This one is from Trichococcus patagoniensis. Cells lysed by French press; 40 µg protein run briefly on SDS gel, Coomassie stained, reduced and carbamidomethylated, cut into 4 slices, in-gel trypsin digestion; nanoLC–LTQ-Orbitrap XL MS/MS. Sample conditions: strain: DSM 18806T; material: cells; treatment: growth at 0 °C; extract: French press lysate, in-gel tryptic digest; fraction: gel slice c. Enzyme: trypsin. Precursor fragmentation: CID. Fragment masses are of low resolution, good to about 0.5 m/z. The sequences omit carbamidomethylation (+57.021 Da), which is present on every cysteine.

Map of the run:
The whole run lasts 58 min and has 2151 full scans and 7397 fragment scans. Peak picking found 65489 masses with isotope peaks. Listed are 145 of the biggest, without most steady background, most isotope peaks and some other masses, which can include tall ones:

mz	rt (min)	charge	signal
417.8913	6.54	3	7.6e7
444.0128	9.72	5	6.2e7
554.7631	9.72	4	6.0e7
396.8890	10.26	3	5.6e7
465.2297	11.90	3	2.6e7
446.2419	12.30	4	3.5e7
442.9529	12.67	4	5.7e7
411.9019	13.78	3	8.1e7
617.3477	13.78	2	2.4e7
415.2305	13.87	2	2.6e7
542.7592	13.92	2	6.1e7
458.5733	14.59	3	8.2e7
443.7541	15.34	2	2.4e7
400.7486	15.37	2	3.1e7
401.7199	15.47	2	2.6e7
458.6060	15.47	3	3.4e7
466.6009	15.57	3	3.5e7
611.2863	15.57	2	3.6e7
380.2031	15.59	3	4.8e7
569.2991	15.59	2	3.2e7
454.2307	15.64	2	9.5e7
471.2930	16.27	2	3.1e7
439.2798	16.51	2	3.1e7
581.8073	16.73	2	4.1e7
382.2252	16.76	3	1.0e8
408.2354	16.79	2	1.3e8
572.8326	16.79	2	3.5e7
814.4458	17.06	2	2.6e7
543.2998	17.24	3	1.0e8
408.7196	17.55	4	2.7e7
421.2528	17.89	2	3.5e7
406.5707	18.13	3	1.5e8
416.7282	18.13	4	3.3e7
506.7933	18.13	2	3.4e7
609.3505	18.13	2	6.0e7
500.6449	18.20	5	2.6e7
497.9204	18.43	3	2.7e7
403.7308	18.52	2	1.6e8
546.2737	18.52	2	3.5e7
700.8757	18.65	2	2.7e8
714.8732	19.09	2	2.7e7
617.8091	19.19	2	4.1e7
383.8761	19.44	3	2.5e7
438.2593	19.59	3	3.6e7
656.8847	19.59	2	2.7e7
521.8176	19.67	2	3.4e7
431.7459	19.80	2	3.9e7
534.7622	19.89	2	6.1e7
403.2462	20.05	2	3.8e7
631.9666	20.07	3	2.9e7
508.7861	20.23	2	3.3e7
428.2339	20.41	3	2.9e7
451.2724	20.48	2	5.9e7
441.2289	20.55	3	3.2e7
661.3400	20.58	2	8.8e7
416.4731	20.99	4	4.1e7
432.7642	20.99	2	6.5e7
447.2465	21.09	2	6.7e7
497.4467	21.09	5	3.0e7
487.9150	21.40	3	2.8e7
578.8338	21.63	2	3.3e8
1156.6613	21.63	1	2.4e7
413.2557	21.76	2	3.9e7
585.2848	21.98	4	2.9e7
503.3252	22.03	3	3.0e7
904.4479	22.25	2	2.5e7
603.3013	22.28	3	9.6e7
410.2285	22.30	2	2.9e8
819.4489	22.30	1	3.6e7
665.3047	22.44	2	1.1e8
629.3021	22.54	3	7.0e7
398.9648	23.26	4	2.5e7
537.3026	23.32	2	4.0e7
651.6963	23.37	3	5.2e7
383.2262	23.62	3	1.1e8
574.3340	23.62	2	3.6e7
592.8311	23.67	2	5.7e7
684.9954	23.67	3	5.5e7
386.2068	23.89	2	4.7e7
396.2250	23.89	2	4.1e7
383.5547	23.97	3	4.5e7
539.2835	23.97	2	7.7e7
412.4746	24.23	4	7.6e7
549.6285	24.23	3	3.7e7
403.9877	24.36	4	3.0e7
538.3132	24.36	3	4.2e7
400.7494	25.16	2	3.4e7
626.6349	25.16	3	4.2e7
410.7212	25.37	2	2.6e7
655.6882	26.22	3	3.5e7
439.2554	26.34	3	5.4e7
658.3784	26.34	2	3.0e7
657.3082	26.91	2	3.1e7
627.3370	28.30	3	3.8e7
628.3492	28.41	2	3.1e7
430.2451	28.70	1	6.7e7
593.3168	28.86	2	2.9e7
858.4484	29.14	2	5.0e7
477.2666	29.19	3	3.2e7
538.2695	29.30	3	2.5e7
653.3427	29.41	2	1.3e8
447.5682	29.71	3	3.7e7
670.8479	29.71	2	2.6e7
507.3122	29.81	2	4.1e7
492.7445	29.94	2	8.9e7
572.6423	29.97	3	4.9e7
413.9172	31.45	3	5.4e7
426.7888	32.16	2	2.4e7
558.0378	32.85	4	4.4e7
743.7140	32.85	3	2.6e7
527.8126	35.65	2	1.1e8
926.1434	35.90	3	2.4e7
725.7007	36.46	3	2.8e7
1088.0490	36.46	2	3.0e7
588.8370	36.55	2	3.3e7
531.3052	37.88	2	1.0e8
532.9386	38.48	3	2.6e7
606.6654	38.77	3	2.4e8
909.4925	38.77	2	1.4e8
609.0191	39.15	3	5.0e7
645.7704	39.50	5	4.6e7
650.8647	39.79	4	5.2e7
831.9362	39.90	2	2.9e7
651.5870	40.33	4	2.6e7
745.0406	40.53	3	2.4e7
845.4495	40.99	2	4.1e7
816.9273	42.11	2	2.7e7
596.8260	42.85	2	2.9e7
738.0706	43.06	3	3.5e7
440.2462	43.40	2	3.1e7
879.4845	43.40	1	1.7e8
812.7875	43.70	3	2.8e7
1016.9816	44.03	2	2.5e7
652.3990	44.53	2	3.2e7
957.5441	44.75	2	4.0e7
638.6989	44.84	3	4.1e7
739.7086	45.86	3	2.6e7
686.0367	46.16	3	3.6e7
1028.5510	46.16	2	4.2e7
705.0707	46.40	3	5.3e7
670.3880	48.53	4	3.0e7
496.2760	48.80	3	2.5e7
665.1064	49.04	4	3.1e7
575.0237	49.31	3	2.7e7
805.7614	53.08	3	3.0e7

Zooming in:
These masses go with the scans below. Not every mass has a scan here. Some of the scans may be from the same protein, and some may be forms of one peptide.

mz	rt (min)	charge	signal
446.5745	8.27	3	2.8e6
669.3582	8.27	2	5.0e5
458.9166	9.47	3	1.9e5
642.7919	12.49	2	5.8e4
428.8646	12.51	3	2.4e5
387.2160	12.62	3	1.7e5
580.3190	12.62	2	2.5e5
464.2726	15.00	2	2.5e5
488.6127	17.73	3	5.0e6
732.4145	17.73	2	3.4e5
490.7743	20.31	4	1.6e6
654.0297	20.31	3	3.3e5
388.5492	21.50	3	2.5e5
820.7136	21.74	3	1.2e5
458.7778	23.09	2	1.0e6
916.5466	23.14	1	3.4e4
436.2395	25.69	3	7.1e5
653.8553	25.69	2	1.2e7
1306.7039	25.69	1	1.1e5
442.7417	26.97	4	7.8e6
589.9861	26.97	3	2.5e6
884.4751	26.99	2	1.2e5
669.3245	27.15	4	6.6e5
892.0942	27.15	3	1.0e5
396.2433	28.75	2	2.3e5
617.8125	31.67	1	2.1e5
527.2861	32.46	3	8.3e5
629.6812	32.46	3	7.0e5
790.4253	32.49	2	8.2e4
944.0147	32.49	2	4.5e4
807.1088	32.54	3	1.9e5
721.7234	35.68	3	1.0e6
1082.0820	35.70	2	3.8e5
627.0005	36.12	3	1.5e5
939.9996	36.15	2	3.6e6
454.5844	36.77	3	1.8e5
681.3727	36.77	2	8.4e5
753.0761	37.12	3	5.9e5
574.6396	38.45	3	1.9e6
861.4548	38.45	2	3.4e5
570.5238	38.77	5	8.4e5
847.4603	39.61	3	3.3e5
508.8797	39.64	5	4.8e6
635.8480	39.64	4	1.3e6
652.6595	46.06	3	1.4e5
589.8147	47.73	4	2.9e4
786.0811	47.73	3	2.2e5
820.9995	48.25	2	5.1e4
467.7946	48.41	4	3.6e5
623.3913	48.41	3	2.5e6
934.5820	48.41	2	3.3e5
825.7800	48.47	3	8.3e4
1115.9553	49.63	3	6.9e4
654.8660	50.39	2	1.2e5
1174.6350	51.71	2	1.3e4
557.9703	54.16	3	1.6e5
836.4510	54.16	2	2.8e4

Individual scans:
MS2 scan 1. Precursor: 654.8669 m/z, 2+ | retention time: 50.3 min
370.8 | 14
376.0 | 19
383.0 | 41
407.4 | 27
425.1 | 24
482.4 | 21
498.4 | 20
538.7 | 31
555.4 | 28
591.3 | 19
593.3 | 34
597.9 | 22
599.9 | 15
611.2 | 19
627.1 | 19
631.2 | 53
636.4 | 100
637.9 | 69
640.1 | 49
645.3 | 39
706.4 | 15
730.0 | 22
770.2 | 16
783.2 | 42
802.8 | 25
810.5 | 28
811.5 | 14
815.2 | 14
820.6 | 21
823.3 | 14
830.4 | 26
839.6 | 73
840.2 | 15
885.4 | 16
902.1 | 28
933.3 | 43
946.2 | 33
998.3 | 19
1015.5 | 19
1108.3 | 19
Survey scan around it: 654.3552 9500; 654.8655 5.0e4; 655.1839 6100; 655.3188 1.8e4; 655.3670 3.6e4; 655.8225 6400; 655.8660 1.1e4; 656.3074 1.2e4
Ions assigned: 376.0 [b3+]; 407.4 [y3+]; 591.3 [y5+]; 706.4 [y6+]; 820.6 [y7+]; 885.4 [b8-NH3+]; 933.3 [y8+]; 998.3 [b9-NH3+]; 1015.5 [b9+]
Proposed sequence: DLFLNDAIIFK - 0.99
Source protein: Galactose mutarotase-like enzyme (C8U37_10823, A0A2T5IKV4)

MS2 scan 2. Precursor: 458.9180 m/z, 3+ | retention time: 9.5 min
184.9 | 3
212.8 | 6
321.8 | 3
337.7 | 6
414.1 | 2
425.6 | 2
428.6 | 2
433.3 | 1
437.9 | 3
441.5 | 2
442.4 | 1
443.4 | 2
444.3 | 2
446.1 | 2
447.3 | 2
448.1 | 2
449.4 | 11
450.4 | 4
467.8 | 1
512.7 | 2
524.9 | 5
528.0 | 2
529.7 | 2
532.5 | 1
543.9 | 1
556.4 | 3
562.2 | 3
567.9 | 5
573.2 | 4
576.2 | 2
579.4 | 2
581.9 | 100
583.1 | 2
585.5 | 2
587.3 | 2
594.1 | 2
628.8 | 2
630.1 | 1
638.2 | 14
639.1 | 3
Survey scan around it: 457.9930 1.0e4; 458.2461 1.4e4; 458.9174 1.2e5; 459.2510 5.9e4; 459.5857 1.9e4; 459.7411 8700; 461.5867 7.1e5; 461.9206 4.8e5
Ions assigned: 524.9 [y10++]; 581.9 [y11++]; 638.2 [y12++ or b7-H2O+]
Proposed sequence: VLNNSGAVKESTR - 0.99
Source protein: LacI family transcriptional regulator (C8U37_11025, A0A2T5IJV6)

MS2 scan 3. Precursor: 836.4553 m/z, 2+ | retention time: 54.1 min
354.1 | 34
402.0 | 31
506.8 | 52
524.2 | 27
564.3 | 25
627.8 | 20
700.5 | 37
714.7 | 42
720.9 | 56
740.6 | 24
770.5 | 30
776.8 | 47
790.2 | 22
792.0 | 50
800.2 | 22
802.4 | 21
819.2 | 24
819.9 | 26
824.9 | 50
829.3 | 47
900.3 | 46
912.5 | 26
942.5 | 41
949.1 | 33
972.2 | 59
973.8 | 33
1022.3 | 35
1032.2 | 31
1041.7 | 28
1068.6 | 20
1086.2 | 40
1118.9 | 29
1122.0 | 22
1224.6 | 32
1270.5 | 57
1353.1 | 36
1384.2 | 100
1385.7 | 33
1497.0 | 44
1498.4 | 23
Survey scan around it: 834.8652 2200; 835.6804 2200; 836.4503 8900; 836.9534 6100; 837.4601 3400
Ions assigned: 402.0 [y3+]; 829.3 [y7+]; 942.5 [y8+]; 972.2 [b9+]; 1270.5 [b12+]
Proposed sequence: SADTLEIIENIANLR - 0.90
Source protein: RpiR family transcriptional regulator (C8U37_11412, A0A2T5IHF0)

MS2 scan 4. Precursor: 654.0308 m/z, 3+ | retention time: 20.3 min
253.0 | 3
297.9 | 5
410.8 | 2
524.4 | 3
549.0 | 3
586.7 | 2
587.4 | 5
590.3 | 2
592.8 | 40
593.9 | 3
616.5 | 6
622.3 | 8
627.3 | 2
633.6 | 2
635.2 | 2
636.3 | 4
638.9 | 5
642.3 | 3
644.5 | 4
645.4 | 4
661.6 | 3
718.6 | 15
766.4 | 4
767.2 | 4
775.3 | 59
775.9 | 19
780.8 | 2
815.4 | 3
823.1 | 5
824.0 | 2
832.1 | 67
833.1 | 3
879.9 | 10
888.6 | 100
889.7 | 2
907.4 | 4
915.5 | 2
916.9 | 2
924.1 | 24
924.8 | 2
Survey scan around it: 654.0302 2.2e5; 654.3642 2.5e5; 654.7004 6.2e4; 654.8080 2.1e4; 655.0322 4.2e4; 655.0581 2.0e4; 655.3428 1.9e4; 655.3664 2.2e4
Ions assigned: 592.8 [y17+++]; 661.6 [y13++]; 718.6 [y14++]; 775.3 [y15++]; 832.1 [y16++]; 879.9 [y17-H2O++ or y17-NH3++]; 888.6 [y17++]; 924.1 [y18++]
Proposed sequence: IALLNNGSEATKGSELSKK - 0.99
Source protein: Phosphate acyltransferase (plsX, A0A2T5IAE9)

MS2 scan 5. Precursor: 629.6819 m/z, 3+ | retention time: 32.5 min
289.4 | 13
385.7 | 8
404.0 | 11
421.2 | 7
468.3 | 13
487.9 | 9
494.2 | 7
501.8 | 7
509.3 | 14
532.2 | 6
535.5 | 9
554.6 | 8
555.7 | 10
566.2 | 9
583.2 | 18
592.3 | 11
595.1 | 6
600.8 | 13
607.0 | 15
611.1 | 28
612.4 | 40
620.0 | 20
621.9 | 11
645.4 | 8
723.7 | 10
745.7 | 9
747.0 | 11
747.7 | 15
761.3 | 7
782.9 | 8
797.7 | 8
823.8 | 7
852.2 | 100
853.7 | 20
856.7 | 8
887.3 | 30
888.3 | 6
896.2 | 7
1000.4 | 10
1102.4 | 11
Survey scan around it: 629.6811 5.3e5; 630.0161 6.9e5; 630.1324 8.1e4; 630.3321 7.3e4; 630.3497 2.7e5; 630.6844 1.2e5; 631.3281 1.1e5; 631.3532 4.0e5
Ions assigned: 494.2 [b6-H2O+]; 592.3 [y17+++]; 745.7 [y13++]; 797.7 [b16++]; 852.2 [y16++]; 887.3 [y17++]
Proposed sequence: LAGGVNVLVETAPEKDFK - 0.90
Source protein: Aminotransferase (C8U37_10782, A0A2T5ILL0)

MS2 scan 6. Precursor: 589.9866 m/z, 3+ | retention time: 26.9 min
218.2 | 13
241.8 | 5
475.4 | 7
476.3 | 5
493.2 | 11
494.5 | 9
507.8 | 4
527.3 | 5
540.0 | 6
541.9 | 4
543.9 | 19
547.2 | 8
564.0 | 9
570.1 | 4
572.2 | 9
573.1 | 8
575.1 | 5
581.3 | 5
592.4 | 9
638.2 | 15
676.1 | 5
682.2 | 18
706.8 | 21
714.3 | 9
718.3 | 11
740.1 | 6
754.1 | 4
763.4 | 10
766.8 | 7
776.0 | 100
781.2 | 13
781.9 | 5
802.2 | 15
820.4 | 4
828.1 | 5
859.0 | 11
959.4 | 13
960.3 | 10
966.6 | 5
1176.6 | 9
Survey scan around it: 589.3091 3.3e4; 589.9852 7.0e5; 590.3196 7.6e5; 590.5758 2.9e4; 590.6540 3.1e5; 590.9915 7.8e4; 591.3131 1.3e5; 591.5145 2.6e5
Ions assigned: 218.2 [y2+]; 493.2 [b5+]; 494.5 [b10++]; 543.9 [b11++]; 592.4 [b6+]; 638.2 [y12++]; 682.2 [y6+]; 706.8 [y13++]; 718.3 [b14++]; 763.4 [y14++]; 766.8 [b15-H2O++]; 776.0 [b15++]; 781.2 [y7+]; 802.2 [b8+ or b16-H2O++]; 820.4 [y15++]; 966.6 [y9+]; 1176.6 [y11+]
Proposed sequence: AGNIHVPIGKVSFDDAK - 0.99
Source protein: Large ribosomal subunit protein uL1 (rplA, A0A2T5IJB3)

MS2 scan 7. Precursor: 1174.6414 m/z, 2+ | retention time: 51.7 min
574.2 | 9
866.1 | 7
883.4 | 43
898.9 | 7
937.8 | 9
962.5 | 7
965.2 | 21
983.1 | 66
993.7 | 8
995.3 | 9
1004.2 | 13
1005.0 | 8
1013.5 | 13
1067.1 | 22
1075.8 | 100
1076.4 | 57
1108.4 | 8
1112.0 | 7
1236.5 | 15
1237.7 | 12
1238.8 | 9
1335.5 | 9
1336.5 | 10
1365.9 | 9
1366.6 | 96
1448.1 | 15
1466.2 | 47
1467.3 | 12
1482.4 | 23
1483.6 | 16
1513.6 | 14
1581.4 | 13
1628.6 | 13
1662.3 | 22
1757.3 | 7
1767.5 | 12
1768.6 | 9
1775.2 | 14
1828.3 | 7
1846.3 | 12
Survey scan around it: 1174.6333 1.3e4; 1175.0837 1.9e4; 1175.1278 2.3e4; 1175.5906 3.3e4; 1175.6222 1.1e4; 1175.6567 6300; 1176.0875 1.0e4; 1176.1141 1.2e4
Ions assigned: 962.5 [y19++]; 995.3 [y10+ or b10-H2O+]; 1013.5 [b10+]; 1075.8 [y21++]; 1108.4 [y11+]; 1236.5 [y12+]; 1335.5 [y13+ or b13-H2O+]; 1336.5 [b13-NH3+]; 1482.4 [y14+ or b14+]; 1767.5 [y17+]; 1768.6 [y17+ 13C]
Proposed sequence: VVPEGVADVFVKLESFNAGGSVK - 0.90
Source protein: Cysteine synthase (C8U37_10336, A0A2T5IP97)

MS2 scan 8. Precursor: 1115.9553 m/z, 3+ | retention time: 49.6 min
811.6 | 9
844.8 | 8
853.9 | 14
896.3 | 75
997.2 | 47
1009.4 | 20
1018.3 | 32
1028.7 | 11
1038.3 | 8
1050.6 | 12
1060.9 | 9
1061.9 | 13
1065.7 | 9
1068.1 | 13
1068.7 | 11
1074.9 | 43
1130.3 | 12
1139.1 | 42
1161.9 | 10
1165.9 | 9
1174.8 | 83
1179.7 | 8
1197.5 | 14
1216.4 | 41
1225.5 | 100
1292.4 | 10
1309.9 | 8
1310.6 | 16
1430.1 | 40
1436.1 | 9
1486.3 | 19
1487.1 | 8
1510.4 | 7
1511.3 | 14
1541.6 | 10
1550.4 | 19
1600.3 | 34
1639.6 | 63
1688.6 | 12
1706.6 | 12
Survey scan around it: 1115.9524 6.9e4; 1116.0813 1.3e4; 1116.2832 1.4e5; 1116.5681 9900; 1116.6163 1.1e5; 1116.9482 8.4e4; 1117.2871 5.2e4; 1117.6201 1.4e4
Ions assigned: 844.8 [y16-H2O++]; 853.9 [y16++]; 896.3 [y8+]; 997.2 [y9+]; 1009.4 [b19-H2O++]; 1018.3 [b19++]; 1038.3 [b9-H2O+]; 1074.9 [b20++]; 1130.3 [b21-H2O++]; 1165.9 [b22-H2O++]; 1174.8 [b22++]; 1179.7 [y11-H2O+]; 1197.5 [y11+]; 1216.4 [b23-H2O++]; 1225.5 [b23++]; 1310.6 [y12+]; 1430.1 [b27++]; 1541.6 [b29-H2O++]; 1600.3 [b30++]; 1639.6 [b15+]; 1706.6 [y16+]
Proposed sequence: KVGM[Oxidation]TQFFTANGELVPVTVIEATPNVVLQVK - 0.90
Source protein: Large ribosomal subunit protein uL3 (rplC, A0A2T5IPA3)

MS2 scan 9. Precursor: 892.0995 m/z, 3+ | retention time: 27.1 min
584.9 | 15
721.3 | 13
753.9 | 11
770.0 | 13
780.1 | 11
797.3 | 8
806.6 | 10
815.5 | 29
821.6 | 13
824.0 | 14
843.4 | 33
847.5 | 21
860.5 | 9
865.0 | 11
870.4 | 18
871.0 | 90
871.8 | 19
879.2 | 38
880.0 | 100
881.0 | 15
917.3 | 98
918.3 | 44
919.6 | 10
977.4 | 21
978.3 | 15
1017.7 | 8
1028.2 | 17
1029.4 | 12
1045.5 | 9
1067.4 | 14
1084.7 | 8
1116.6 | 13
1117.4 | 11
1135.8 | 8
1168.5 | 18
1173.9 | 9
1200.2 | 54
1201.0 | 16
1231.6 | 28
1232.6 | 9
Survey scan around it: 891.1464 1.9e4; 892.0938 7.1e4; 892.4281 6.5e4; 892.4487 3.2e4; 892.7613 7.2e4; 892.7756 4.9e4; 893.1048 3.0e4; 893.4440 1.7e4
Ions assigned: 584.9 [b10++]; 721.3 [y6+]; 753.9 [y13++]; 780.1 [b13++]; 815.5 [b14++]; 821.6 [y21+++]; 843.4 [b22+++]; 870.4 [b15-H2O++]; 879.2 [b15++]; 917.3 [y8+]; 918.3 [y8+ 13C]; 977.4 [b17++]; 1017.7 [y17++]; 1045.5 [y9+]; 1067.4 [y18++]; 1116.6 [y10+ or y19++]; 1135.8 [b20++]; 1168.5 [b10+]; 1173.9 [y20++]; 1200.2 [b21++]; 1231.6 [y21++]
Proposed sequence: VIDDVVKHFDEM[Oxidation]NAQPVSKTEQE - 0.99
Source protein: Phosphate acyltransferase (plsX, A0A2T5IAE9)

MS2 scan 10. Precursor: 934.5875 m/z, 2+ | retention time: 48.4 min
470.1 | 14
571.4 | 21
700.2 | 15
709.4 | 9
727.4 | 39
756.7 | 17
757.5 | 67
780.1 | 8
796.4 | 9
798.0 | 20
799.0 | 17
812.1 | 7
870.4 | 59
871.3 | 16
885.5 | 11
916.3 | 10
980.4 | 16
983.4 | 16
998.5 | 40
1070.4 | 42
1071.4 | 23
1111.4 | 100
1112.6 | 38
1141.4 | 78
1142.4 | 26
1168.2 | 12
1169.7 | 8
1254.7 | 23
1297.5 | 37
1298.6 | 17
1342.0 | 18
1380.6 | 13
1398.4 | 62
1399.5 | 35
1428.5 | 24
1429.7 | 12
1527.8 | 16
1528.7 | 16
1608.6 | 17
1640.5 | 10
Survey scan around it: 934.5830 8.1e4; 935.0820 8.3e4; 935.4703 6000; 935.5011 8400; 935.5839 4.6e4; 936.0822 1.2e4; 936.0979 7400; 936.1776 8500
Ions assigned: 470.1 [y4+]; 571.4 [y5+ or y11++]; 700.2 [y6+]; 709.4 [b7-H2O+]; 727.4 [b7+]; 757.5 [y7+]; 812.1 [y16-H2O++]; 870.4 [y8+]; 871.3 [y8+ 13C]; 885.5 [b9+]; 980.4 [b10-H2O+]; 983.4 [y9+]; 998.5 [b10+]; 1070.4 [y10+]; 1071.4 [y10+ 13C]; 1111.4 [b11+]; 1112.6 [b11+ 13C]; 1141.4 [y11+]; 1142.4 [y11+ 13C]; 1254.7 [y12+]; 1297.5 [b13+]; 1298.6 [b13+ 13C]; 1380.6 [b14-H2O+]; 1398.4 [b14+]; 1399.5 [b14+ 13C]; 1428.5 [y14+]; 1429.7 [y14+ 13C]; 1527.8 [y15+]; 1528.7 [y15+ 13C]; 1608.6 [b16+]
Proposed sequence: VKIVSSIASLIGETPIIK - 0.99
Source protein: Cysteine synthase (C8U37_10336, A0A2T5IP97)

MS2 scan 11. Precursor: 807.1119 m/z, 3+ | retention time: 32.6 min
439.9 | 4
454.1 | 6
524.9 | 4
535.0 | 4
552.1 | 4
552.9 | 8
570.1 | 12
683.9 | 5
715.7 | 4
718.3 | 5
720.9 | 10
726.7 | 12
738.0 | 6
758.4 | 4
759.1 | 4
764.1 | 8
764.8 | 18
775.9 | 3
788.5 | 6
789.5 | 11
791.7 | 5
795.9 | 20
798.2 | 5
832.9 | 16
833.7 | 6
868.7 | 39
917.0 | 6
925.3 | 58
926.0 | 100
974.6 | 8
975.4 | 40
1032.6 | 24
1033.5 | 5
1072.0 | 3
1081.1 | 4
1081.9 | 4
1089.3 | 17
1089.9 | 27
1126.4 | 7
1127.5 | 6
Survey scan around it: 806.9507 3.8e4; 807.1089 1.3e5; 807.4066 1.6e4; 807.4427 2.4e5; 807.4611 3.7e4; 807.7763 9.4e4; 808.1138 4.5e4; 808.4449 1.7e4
Ions assigned: 454.1 [b5-NH3+]; 570.1 [b6+]; 720.9 [y21-H2O+++]; 726.7 [y21+++]; 764.8 [y22+++]; 775.9 [y15++]; 832.9 [y16++]; 868.7 [y17++]; 925.3 [y18++]; 975.4 [y19++]; 1032.6 [y20++]; 1089.9 [y21++]; 1126.4 [b12+]; 1127.5 [b12+ 13C]
Proposed sequence: GAINDVNANDAAVIGIAPNVVRQK - 0.90
Source protein: Putative hemin transport system permease protein HrtB (C8U37_1076, A0A2T5ILE9)

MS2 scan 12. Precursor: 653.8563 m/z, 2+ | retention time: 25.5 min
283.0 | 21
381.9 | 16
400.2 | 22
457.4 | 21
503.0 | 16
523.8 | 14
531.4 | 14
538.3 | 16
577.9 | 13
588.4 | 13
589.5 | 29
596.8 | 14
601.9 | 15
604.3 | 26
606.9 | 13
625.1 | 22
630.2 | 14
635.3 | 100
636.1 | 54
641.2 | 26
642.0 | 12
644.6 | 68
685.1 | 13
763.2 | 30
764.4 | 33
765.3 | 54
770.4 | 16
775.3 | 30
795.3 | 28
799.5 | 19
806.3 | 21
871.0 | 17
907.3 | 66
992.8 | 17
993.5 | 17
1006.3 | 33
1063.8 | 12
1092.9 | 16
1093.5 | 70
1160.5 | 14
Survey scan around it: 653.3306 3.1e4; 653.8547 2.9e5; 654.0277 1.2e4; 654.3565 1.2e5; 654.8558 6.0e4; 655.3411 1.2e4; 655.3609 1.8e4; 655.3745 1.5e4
Ions assigned: 283.0 [b3-H2O+]; 400.2 [y4+ or b4+]; 538.3 [y11-H2O++]; 596.8 [y12++]; 604.3 [y6+]; 644.6 [precursor-H2O++]; 806.3 [y8+]; 907.3 [y9+ or b9+]; 1006.3 [y10+]; 1093.5 [y11+]; 1160.5 [b12+]
Proposed sequence: NVSVTTTFGPGVK - 0.99
Source protein: Large ribosomal subunit protein uL1 (rplA, A0A2T5IJB3)

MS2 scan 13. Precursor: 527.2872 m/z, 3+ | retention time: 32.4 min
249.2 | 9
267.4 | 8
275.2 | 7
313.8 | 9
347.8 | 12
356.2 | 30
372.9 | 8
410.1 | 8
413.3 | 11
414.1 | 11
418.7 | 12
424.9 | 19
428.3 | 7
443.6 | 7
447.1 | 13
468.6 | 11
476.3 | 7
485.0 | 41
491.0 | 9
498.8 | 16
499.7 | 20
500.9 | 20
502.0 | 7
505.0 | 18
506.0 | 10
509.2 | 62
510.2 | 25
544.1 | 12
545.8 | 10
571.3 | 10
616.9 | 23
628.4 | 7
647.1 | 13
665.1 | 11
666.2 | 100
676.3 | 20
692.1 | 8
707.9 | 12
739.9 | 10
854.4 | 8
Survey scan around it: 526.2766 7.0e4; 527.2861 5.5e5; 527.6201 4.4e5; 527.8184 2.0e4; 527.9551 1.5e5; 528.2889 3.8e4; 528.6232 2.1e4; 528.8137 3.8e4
Ions assigned: 249.2 [b2+]; 418.7 [b8-H2O++]; 447.1 [b4+]; 616.9 [y11++]; 666.2 [y12++]; 739.9 [y13++]; 854.4 [b8+]
Proposed sequence: TFVVQHAAFGYIAR - 0.90
Source protein: Zinc transport system substrate-binding protein (C8U37_10356, A0A2T5IPC5)

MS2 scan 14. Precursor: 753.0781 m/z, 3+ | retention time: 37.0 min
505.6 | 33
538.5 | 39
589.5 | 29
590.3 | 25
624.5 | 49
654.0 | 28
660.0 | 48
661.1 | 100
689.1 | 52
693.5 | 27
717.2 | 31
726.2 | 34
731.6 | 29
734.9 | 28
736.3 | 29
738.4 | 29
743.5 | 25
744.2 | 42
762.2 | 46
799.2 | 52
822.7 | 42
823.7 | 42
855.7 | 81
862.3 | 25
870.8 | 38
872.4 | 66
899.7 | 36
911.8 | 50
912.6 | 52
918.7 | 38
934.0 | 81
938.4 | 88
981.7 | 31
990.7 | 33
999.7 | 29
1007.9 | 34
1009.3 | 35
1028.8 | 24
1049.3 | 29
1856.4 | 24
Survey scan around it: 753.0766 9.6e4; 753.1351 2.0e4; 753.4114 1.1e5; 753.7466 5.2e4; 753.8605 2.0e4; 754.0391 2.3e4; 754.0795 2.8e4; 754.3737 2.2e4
Ions assigned: 624.5 [b12++]; 654.0 [y13++]; 660.0 [b13++]; 661.1 [y6+ or b6+]; 689.1 [b14++]; 717.2 [b15++]; 799.2 [y16++ or b16++]; 855.7 [b17++ or y17++]; 899.7 [b18++]; 911.8 [y18++]; 938.4 [y9+]; 999.7 [b20++]; 1009.3 [y10+]
Proposed sequence: TGYLIISSDKGLAGGYNSSILK - 0.99
Source protein: ATP synthase gamma chain (atpG, A0A2T5IN58)

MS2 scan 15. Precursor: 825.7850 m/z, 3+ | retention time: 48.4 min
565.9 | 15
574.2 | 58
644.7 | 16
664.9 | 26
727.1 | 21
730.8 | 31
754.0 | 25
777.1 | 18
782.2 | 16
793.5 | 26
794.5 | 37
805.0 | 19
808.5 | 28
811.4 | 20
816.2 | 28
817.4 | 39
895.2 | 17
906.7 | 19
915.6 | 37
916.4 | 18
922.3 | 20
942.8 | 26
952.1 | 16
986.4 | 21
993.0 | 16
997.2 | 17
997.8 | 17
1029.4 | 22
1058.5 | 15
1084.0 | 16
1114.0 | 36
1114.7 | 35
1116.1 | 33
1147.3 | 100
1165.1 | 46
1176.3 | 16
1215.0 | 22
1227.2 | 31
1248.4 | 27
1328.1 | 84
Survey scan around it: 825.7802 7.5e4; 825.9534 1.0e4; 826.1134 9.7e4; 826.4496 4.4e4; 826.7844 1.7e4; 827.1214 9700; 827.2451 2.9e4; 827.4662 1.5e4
Ions assigned: 574.2 [y12++]; 664.9 [b13++]; 730.8 [y15++]; 793.5 [y8+]; 915.6 [y19++]; 922.3 [y9+]; 997.8 [y20++]; 1029.4 [b21++]; 1114.7 [b11+]; 1147.3 [y12+]; 1165.1 [b24++]; 1248.4 [y13+]
Proposed sequence: LLLAAYGAELVLTPGAEGM[Oxidation]NGSIAK - 0.90
Source protein: Cysteine synthase (C8U37_10336, A0A2T5IP97)

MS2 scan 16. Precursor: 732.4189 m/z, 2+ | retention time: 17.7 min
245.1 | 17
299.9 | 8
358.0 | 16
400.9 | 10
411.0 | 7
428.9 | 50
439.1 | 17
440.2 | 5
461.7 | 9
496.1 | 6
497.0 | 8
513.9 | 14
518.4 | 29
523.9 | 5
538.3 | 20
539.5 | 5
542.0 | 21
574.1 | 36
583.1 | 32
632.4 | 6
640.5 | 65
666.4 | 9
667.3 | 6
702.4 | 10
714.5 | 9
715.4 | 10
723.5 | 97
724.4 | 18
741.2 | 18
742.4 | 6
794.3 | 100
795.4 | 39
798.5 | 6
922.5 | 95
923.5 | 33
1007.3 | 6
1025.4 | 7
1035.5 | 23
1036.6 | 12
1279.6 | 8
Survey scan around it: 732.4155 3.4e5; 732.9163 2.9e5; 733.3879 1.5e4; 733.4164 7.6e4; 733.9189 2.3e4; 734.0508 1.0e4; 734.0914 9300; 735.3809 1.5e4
Ions assigned: 299.9 [b3+]; 400.9 [a4+]; 411.0 [b4-H2O+]; 428.9 [b4+]; 439.1 [y3+]; 440.2 [y3+ 13C]; 461.7 [y8++]; 518.4 [y9++]; 523.9 [b5-H2O+]; 538.3 [y4+]; 542.0 [b5+]; 583.1 [y10++]; 640.5 [y11++]; 666.4 [y5+]; 741.2 [b7+]; 742.4 [b7+ 13C]; 794.3 [y7+]; 795.4 [y7+ 13C]; 798.5 [b8+]; 922.5 [y8+]; 923.5 [y8+ 13C]; 1025.4 [b10+]; 1035.5 [y9+]; 1036.6 [y9+ 13C]; 1279.6 [y11+]
Proposed sequence: AIDEIKAGKVTYR - 0.99
Source protein: Large ribosomal subunit protein uL1 (rplA, A0A2T5IJB3)

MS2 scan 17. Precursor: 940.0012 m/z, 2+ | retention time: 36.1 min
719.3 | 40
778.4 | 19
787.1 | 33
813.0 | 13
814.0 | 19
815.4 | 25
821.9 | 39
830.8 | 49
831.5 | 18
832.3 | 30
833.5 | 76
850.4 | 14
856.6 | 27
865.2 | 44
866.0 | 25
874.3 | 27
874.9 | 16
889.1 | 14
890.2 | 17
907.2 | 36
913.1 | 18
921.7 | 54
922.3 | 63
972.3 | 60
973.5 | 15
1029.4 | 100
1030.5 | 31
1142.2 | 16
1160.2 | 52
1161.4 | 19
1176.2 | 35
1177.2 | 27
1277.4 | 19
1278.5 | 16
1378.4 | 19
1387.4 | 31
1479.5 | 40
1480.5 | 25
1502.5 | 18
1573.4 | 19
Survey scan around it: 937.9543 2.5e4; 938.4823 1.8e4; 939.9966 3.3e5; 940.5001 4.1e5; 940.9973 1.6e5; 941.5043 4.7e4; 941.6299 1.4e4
Compared with scan 12, this peptide measures about 572.29 Da heavier. Shared peaks include that scan's b12+. Moved by the same mass: scan 12's y6+ to 1176.2 (y12+ here), y8+ to 1378.4 (y14+ here).
Ions assigned: 719.3 [y7+]; 830.8 [b17++]; 832.3 [b8-H2O+]; 833.5 [y17++]; 850.4 [b8+]; 889.1 [b9-H2O+]; 890.2 [b9-NH3+]; 907.2 [b9+]; 972.3 [y10+]; 973.5 [y10+ 13C]; 1029.4 [y11+]; 1030.5 [y11+ 13C]; 1160.2 [b12+]; 1161.4 [b12+ 13C]; 1176.2 [y12+]; 1177.2 [y12+ 13C]; 1277.4 [y13+]; 1278.5 [y13+ 13C]; 1378.4 [y14+]; 1387.4 [b14+]; 1479.5 [y15+]; 1480.5 [y15+ 13C]; 1502.5 [b15+]; 1573.4 [b16+]
Proposed sequence: NVSVTTTFGPGVKVDASSL - 0.99
Source protein: Large ribosomal subunit protein uL1 (rplA, A0A2T5IJB3)

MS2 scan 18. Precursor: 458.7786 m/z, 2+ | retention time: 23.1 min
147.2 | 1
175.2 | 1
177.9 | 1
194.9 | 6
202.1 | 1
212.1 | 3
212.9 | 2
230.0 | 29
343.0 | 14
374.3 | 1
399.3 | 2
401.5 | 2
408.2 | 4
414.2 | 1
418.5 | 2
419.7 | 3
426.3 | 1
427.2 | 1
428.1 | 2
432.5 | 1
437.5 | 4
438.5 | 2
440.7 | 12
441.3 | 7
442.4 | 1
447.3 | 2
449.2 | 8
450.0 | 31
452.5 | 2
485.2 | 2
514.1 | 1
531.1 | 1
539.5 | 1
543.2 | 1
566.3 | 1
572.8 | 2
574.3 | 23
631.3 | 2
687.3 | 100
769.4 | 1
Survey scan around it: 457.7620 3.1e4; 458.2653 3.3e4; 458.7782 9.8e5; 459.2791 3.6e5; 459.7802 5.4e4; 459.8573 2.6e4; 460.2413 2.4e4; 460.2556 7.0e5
Ions assigned: 212.1 [b2-H2O+]; 230.0 [b2+]; 343.0 [b3+]; 408.2 [y8++]; 450.0 [precursor-H2O++]; 574.3 [y6+]; 687.3 [y7+]
Proposed sequence: TQLLSGGLK - 0.99
Source protein: Phosphate acyltransferase (plsX, A0A2T5IAE9)

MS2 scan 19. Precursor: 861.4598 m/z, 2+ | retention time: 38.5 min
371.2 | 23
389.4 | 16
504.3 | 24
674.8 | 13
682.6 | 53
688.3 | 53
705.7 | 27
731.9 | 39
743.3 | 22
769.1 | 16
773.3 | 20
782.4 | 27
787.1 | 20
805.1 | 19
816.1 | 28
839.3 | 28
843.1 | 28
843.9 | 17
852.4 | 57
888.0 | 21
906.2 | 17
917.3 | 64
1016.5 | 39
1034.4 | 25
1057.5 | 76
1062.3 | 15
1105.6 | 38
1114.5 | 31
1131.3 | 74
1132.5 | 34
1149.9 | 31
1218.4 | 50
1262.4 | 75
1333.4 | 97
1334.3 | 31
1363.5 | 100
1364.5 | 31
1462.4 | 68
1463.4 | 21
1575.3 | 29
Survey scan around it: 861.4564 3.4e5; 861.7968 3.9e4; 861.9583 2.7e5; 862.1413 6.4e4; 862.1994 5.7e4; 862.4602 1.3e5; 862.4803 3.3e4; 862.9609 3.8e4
Ions assigned: 504.3 [y4+]; 682.6 [y12++]; 688.3 [y6+]; 731.9 [y13++ or b14++]; 773.3 [y14-H2O++]; 782.4 [y14++]; 787.1 [b8-H2O+]; 805.1 [b8+]; 816.1 [y7+]; 852.4 [precursor-H2O++]; 888.0 [b9-H2O+]; 906.2 [b9+]; 917.3 [y8+]; 1016.5 [y9+]; 1034.4 [b10+]; 1105.6 [b11+]; 1131.3 [y10+]; 1218.4 [b12+]; 1262.4 [y11+]; 1333.4 [b13+]; 1334.3 [b13+ 13C]; 1363.5 [y12+]; 1364.5 [y12+ 13C]; 1462.4 [y13+ or b14+]; 1575.3 [b15+]
Proposed sequence: TGTVTMDVTKAIDEIK - 0.99
Source protein: Large ribosomal subunit protein uL1 (rplA, A0A2T5IJB3)

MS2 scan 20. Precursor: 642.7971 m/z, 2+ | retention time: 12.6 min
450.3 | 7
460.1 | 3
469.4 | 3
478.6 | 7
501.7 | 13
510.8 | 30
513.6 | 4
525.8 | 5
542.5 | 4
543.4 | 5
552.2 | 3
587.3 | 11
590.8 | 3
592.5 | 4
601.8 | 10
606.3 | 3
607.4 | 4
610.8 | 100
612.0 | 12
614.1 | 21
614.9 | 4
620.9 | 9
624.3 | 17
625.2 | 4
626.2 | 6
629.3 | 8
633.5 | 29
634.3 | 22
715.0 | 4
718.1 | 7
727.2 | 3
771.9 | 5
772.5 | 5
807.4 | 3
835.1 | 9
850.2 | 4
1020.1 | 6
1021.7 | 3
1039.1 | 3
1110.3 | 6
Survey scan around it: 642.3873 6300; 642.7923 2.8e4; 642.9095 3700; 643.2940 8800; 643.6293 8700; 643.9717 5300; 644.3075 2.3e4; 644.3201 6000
Ions assigned: 450.3 [y4+]; 460.1 [y8++]; 501.7 [y9-H2O++]; 510.8 [y9++]; 552.2 [b5-H2O+]; 587.3 [y5+]; 633.5 [precursor-H2O++]; 835.1 [b7+]; 1110.3 [b10+]
Proposed sequence: TYTM[Oxidation]GQHGFAR - 0.99
Source protein: Galactose mutarotase-like enzyme (C8U37_10823, A0A2T5IKV4)

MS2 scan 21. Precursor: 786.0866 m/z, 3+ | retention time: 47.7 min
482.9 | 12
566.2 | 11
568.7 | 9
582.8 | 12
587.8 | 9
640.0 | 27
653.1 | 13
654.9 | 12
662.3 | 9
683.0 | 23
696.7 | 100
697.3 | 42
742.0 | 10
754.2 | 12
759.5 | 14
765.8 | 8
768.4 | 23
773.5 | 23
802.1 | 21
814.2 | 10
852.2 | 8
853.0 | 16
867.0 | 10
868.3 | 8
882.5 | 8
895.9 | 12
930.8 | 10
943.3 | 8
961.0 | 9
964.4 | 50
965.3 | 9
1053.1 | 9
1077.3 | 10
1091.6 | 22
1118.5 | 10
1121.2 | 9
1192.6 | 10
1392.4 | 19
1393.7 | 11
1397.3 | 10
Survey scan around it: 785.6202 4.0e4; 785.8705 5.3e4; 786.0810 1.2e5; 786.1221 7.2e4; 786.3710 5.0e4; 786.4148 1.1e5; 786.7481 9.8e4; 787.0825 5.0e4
Ions assigned: 482.9 [y8++]; 566.2 [y4+]; 582.8 [b10++]; 587.8 [y10-H2O++]; 640.0 [b11++]; 653.1 [y5+]; 696.7 [b12++]; 754.2 [y6+]; 802.1 [b14++]; 852.2 [b15++]; 868.3 [y15++]; 895.9 [b16++]; 943.3 [b8-NH3+]; 964.4 [y8+]; 965.3 [y8+ 13C]; 1077.3 [y9+]; 1091.6 [b19++]; 1192.6 [y10+]; 1392.4 [b12+]
Proposed sequence: ELHQIPEIGFDLPLTSEYVR - 0.90
Source protein: Hippurate hydrolase (C8U37_1306, A0A2T5I8V3)

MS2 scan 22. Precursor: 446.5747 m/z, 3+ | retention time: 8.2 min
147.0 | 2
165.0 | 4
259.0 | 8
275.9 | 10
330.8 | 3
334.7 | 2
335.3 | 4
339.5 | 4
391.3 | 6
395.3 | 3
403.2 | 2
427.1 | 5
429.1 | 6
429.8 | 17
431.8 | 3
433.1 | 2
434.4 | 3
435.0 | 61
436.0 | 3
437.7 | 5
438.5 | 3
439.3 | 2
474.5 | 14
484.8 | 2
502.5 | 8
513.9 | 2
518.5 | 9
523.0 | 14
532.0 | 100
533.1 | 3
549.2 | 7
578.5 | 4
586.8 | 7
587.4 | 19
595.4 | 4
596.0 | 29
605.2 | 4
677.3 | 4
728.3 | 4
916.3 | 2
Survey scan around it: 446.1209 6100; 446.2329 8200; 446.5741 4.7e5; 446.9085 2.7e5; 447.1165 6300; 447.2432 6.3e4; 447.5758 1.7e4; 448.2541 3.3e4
Ions assigned: 147.0 [y1+]; 259.0 [b2-NH3+]; 275.9 [b2+]; 339.5 [y6++]; 391.3 [b3+]; 395.3 [b7++]; 403.2 [y7++]; 429.8 [y8-H2O++]; 474.5 [y9++]; 502.5 [b9++]; 523.0 [y10-H2O++]; 532.0 [y10++]; 549.2 [y5+]; 587.4 [b11-H2O++ or y11-NH3++]; 596.0 [y11++]; 677.3 [y6+]
Proposed sequence: FQDAAKKVDSTK - 0.99
Source protein: Large ribosomal subunit protein uL1 (rplA, A0A2T5IJB3)

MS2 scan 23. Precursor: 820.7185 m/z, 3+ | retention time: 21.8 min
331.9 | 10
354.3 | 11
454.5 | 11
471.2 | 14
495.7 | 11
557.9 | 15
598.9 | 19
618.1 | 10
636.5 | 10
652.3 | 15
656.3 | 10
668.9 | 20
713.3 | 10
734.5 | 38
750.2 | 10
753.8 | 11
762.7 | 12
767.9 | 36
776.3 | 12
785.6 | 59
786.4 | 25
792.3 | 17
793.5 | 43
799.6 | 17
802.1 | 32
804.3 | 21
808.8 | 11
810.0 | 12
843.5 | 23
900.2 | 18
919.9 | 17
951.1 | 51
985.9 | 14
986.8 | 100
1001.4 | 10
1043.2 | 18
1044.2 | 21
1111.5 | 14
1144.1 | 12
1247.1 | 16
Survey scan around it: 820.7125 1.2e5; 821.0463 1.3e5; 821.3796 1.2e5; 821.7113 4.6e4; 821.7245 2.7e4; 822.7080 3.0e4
Ions assigned: 354.3 [y5++]; 471.2 [b5-H2O+]; 598.9 [y9++]; 656.3 [y10++]; 713.3 [y11++]; 734.5 [y18+++]; 804.3 [b15-H2O++]; 843.5 [y13++]; 951.1 [y15++]; 986.8 [y16++]
Proposed sequence: SATDNATNM[Oxidation]INDM[Oxidation]TIQYNRVR - 0.90
Source protein: ATP synthase gamma chain (atpG, A0A2T5IN58)

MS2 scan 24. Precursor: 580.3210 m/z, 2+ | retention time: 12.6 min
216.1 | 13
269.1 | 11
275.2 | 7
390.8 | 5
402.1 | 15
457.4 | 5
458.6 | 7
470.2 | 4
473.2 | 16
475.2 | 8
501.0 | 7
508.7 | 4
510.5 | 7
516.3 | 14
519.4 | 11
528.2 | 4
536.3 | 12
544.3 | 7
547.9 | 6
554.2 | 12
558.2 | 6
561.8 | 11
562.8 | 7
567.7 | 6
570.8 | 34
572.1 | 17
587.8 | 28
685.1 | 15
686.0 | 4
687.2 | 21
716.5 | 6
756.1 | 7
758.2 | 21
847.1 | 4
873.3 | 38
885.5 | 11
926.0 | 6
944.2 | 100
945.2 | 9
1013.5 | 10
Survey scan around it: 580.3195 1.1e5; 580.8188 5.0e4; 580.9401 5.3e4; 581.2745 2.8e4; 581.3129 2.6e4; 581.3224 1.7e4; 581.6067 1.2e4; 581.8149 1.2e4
Ions assigned: 216.1 [b2+]; 269.1 [b3-H2O+]; 275.2 [y3+]; 402.1 [b4+]; 473.2 [b5+]; 475.2 [y5+]; 544.3 [a6+]; 554.2 [b6-H2O+]; 572.1 [b6+]; 685.1 [b7+]; 686.0 [b7+ 13C]; 687.2 [y7+]; 756.1 [b8+]; 758.2 [y8+]; 873.3 [y9+]; 885.5 [b9+]; 944.2 [y10+]; 945.2 [y10+ 13C]; 1013.5 [b11+]
Proposed sequence: SKADAVIAEGAK - 0.99
Source protein: 3-hydroxyisobutyrate dehydrogenase (C8U37_10194, A0A2T5IR08)

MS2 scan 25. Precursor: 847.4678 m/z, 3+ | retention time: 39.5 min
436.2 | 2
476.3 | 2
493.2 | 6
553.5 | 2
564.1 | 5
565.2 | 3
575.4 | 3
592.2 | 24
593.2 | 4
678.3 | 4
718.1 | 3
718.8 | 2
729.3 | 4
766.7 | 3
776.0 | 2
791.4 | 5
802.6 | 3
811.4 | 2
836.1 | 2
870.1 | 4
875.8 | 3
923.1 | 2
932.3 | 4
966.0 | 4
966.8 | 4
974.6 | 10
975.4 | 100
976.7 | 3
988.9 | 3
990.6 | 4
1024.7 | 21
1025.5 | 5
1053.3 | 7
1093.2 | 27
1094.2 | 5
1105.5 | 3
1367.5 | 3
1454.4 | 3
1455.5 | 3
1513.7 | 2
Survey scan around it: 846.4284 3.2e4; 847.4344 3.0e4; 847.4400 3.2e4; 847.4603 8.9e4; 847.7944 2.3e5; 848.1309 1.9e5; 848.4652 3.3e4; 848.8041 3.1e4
Against scan 6, this peptide measures about 772.44 Da heavier. The peaks in common include scan 6's b5+, b6+ and b15++. Moved by the same mass, divided by the ion's charge: scan 6's y2+ to 990.6 (y8+ here), y12++ to 1024.7 (y18++ here), y13++ to 1093.2 (y19++ here).
Ions assigned: 436.2 [y3+]; 476.3 [b5-NH3+]; 493.2 [b5+]; 592.2 [b6+]; 593.2 [b6+ 13C]; 678.3 [y5+]; 776.0 [b15++]; 791.4 [y6+]; 870.1 [y15++]; 932.3 [b18++]; 966.0 [y17-H2O++]; 975.4 [y17++]; 990.6 [y8+]; 1024.7 [y18++]; 1053.3 [b20++]; 1093.2 [y19++]; 1105.5 [y9+]; 1367.5 [y11+]
Proposed sequence: AGNIHVPIGKVSFDDAKLLENFR - 0.99
Source protein: Large ribosomal subunit protein uL1 (rplA, A0A2T5IJB3)

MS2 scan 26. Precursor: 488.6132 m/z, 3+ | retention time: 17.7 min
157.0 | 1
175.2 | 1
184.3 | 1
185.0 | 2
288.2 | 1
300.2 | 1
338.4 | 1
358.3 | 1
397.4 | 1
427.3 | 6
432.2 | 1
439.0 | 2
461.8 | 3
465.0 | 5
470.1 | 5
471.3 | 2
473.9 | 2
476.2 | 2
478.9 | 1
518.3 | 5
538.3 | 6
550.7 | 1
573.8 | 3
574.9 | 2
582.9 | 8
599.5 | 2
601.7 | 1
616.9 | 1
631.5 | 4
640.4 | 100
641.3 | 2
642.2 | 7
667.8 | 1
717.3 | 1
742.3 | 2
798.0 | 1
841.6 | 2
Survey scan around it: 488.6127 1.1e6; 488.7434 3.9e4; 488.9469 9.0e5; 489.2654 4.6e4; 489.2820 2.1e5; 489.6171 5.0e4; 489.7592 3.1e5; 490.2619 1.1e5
The same neutral mass as scan 16, at another charge and at about the same time. Shared peaks include scan 16's y3+, y4+, y8++, y9++, y10++ and y11++.
Ions assigned: 427.3 [y11+++]; 439.0 [y3+]; 461.8 [y8++]; 465.0 [y12+++]; 518.3 [y9++]; 538.3 [y4+]; 573.8 [y10-H2O++]; 582.9 [y10++]; 640.4 [y11++]
Proposed sequence: AIDEIKAGKVTYR - 0.99
Source protein: Large ribosomal subunit protein uL1 (rplA, A0A2T5IJB3)

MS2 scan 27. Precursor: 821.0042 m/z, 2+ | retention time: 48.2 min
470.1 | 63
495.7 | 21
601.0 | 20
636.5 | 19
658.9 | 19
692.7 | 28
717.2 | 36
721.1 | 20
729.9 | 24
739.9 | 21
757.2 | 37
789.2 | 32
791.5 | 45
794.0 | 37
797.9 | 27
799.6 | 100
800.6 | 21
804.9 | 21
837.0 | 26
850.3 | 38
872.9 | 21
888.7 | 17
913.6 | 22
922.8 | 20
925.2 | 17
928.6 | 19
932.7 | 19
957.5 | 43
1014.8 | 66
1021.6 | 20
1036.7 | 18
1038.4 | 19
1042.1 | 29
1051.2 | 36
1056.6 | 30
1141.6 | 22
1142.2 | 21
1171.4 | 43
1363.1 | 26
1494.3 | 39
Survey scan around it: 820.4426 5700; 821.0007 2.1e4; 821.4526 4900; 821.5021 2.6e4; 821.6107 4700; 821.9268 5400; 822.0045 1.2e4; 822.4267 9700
Ions assigned: none made
Proposed sequence: not identified

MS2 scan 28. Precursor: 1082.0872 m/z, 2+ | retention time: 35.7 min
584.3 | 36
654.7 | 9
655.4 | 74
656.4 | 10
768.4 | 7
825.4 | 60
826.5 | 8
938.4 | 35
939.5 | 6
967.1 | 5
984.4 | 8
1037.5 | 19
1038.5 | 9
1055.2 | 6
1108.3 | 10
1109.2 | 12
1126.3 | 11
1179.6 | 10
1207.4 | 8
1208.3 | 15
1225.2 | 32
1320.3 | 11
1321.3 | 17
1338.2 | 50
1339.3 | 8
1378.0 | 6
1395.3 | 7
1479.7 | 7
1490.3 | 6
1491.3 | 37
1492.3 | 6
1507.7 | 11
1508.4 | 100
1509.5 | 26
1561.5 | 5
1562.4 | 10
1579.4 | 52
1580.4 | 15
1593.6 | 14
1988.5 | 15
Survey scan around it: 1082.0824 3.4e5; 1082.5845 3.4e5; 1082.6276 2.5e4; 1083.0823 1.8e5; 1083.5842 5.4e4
Ions assigned: 584.3 [y5+]; 655.4 [y6+]; 656.4 [y6+ 13C]; 768.4 [y7+]; 825.4 [y8+]; 826.5 [y8+ 13C]; 938.4 [y9+]; 939.5 [y9+ 13C]; 967.1 [b10-NH3+]; 984.4 [b10+]; 1037.5 [y10+]; 1038.5 [y10+ 13C]; 1055.2 [b11+]; 1108.3 [y11+ or b12-H2O+]; 1109.2 [b12-NH3+]; 1126.3 [b12+]; 1179.6 [y12+]; 1207.4 [b13-H2O+]; 1208.3 [b13-NH3+]; 1225.2 [b13+]; 1320.3 [b14-H2O+]; 1321.3 [b14-NH3+]; 1338.2 [b14+]; 1339.3 [b14+ 13C]; 1395.3 [b15+]; 1479.7 [y15+]; 1508.4 [b16+]; 1509.5 [b16+ 13C]; 1561.5 [b17-H2O+]; 1562.4 [b17-NH3+]; 1579.4 [b17+]; 1580.4 [b17+ 13C]; 1593.6 [y16+]
Proposed sequence: GAINDVNANDAAVIGIAPNVVR - 0.90
Source protein: Putative hemin transport system permease protein HrtB (C8U37_1076, A0A2T5ILE9)

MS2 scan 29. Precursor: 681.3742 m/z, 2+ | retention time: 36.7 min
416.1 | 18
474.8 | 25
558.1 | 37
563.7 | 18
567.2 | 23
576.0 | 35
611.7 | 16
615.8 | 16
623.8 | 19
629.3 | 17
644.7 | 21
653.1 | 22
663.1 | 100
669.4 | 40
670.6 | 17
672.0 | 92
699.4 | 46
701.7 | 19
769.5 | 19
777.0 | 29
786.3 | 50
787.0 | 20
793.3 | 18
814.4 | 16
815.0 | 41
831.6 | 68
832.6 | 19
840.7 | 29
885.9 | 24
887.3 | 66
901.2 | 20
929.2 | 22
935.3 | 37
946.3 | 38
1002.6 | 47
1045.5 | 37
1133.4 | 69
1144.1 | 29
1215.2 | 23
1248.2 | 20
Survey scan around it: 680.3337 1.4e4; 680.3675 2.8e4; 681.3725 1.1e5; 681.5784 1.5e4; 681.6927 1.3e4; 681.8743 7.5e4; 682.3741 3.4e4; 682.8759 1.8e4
Ions assigned: 416.1 [y4+]; 474.8 [b4+]; 558.1 [b5-H2O+ or y11-H2O++]; 567.2 [y11++]; 576.0 [b5+]; 615.8 [y12-H2O++]; 663.1 [b6+]; 672.0 [precursor-H2O++]; 699.4 [y7+]; 786.3 [y8+]; 887.3 [y9+]; 946.3 [b9+]; 1002.6 [y10+]; 1045.5 [b10+]; 1133.4 [y11+]
Proposed sequence: IDMDTSGLLVVAK - 0.99
Source protein: Pseudouridine synthase (C8U37_10890, A0A2T5IL43)

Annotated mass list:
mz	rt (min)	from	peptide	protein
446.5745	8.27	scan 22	FQDAAKKVDSTK	rplA
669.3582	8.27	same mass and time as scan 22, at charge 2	FQDAAKKVDSTK	rplA
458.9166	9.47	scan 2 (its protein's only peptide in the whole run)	VLNNSGAVKESTR	LacI family transcriptional regulator (A0A2T5IJV6) (rests on one peptide)
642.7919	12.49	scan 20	TYTM[Oxidation]GQHGFAR	Galactose mutarotase-like enzyme (A0A2T5IKV4)
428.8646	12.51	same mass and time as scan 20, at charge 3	TYTM[Oxidation]GQHGFAR	Galactose mutarotase-like enzyme (A0A2T5IKV4)
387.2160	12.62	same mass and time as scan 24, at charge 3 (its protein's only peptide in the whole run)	SKADAVIAEGAK	3-hydroxyisobutyrate dehydrogenase (A0A2T5IR08) (rests on one peptide)
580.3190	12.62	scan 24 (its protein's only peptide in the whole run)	SKADAVIAEGAK	3-hydroxyisobutyrate dehydrogenase (A0A2T5IR08) (rests on one peptide)
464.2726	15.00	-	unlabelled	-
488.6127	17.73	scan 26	AIDEIKAGKVTYR	rplA
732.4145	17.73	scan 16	AIDEIKAGKVTYR	rplA
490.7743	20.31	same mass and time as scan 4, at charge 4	IALLNNGSEATKGSELSKK	plsX
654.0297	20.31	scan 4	IALLNNGSEATKGSELSKK	plsX
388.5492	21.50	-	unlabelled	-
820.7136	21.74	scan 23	SATDNATNM[Oxidation]INDM[Oxidation]TIQYNRVR	atpG
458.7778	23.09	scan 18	TQLLSGGLK	plsX
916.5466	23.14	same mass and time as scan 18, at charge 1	TQLLSGGLK	plsX
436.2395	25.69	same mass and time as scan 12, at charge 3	NVSVTTTFGPGVK	rplA
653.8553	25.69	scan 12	NVSVTTTFGPGVK	rplA
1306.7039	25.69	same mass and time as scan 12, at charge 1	NVSVTTTFGPGVK	rplA
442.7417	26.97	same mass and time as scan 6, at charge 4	AGNIHVPIGKVSFDDAK	rplA
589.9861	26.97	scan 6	AGNIHVPIGKVSFDDAK	rplA
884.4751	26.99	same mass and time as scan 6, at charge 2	AGNIHVPIGKVSFDDAK	rplA
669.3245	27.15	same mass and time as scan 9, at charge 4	VIDDVVKHFDEM[Oxidation]NAQPVSKTEQE	plsX
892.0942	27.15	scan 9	VIDDVVKHFDEM[Oxidation]NAQPVSKTEQE	plsX
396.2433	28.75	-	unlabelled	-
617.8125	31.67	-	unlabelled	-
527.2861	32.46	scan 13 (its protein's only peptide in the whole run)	TFVVQHAAFGYIAR	Zinc transport system substrate-binding protein (A0A2T5IPC5) (rests on one peptide)
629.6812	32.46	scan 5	LAGGVNVLVETAPEKDFK	Aminotransferase (A0A2T5ILL0)
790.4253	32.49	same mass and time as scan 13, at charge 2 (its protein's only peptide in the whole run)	TFVVQHAAFGYIAR	Zinc transport system substrate-binding protein (A0A2T5IPC5) (rests on one peptide)
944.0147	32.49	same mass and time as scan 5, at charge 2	LAGGVNVLVETAPEKDFK	Aminotransferase (A0A2T5ILL0)
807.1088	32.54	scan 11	GAINDVNANDAAVIGIAPNVVRQK	Putative hemin transport system permease protein HrtB (A0A2T5ILE9)
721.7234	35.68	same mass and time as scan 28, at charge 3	GAINDVNANDAAVIGIAPNVVR	Putative hemin transport system permease protein HrtB (A0A2T5ILE9)
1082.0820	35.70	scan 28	GAINDVNANDAAVIGIAPNVVR	Putative hemin transport system permease protein HrtB (A0A2T5ILE9)
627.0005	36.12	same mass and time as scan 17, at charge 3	NVSVTTTFGPGVKVDASSL	rplA
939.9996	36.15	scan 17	NVSVTTTFGPGVKVDASSL	rplA
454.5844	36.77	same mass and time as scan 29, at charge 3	IDMDTSGLLVVAK	Pseudouridine synthase (A0A2T5IL43)
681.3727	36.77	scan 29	IDMDTSGLLVVAK	Pseudouridine synthase (A0A2T5IL43)
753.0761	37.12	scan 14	TGYLIISSDKGLAGGYNSSILK	atpG
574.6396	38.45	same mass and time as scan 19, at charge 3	TGTVTMDVTKAIDEIK	rplA
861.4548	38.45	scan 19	TGTVTMDVTKAIDEIK	rplA
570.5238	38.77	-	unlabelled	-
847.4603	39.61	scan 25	AGNIHVPIGKVSFDDAKLLENFR	rplA
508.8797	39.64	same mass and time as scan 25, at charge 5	AGNIHVPIGKVSFDDAKLLENFR	rplA
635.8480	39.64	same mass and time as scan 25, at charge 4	AGNIHVPIGKVSFDDAKLLENFR	rplA
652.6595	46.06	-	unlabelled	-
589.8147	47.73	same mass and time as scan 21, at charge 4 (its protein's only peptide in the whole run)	ELHQIPEIGFDLPLTSEYVR	Hippurate hydrolase (A0A2T5I8V3) (rests on one peptide)
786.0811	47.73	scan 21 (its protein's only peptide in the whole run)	ELHQIPEIGFDLPLTSEYVR	Hippurate hydrolase (A0A2T5I8V3) (rests on one peptide)
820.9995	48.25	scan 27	unlabelled	-
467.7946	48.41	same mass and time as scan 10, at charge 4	VKIVSSIASLIGETPIIK	Cysteine synthase (A0A2T5IP97)
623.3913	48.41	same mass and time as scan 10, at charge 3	VKIVSSIASLIGETPIIK	Cysteine synthase (A0A2T5IP97)
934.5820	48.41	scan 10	VKIVSSIASLIGETPIIK	Cysteine synthase (A0A2T5IP97)
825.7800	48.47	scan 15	LLLAAYGAELVLTPGAEGM[Oxidation]NGSIAK	Cysteine synthase (A0A2T5IP97)
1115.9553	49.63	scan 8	KVGM[Oxidation]TQFFTANGELVPVTVIEATPNVVLQVK	rplC
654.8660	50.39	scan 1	DLFLNDAIIFK	Galactose mutarotase-like enzyme (A0A2T5IKV4)
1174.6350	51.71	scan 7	VVPEGVADVFVKLESFNAGGSVK	Cysteine synthase (A0A2T5IP97)
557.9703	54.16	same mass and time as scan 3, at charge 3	SADTLEIIENIANLR	RpiR family transcriptional regulator (A0A2T5IHF0)
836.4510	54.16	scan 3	SADTLEIIENIANLR	RpiR family transcriptional regulator (A0A2T5IHF0)

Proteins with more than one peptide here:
- Scans 1 and 20: 2 peptides of Galactose mutarotase-like enzyme (C8U37_10823, A0A2T5IKV4). These scans cover residues 67-77 and 197-207 of its 290 residues.
- Scans 4, 9 and 18: 3 peptides of Phosphate acyltransferase (plsX, A0A2T5IAE9). These scans cover residues 178-196, 253-261 and 324-346 of its 346 residues.
- Scans 6, 12, 16, 17, 19, 22, 25 and 26: 7 peptides of Large ribosomal subunit protein uL1 (rplA, A0A2T5IJB3). These scans cover residues 8-19, 142-164, 168-190 and 211-229 of its 229 residues.
- Scans 7, 10 and 15: 3 peptides of Cysteine synthase (C8U37_10336, A0A2T5IP97). These scans cover residues 2-19, 23-45 and 105-129 of its 308 residues.
- Scans 11 and 28: 2 peptides of Putative hemin transport system permease protein HrtB (C8U37_1076, A0A2T5ILE9). These scans cover residues 73-96 of its 363 residues.
- Scans 14 and 23: 2 peptides of ATP synthase gamma chain (atpG, A0A2T5IN58). These scans cover residues 93-114 and 266-286 of its 306 residues.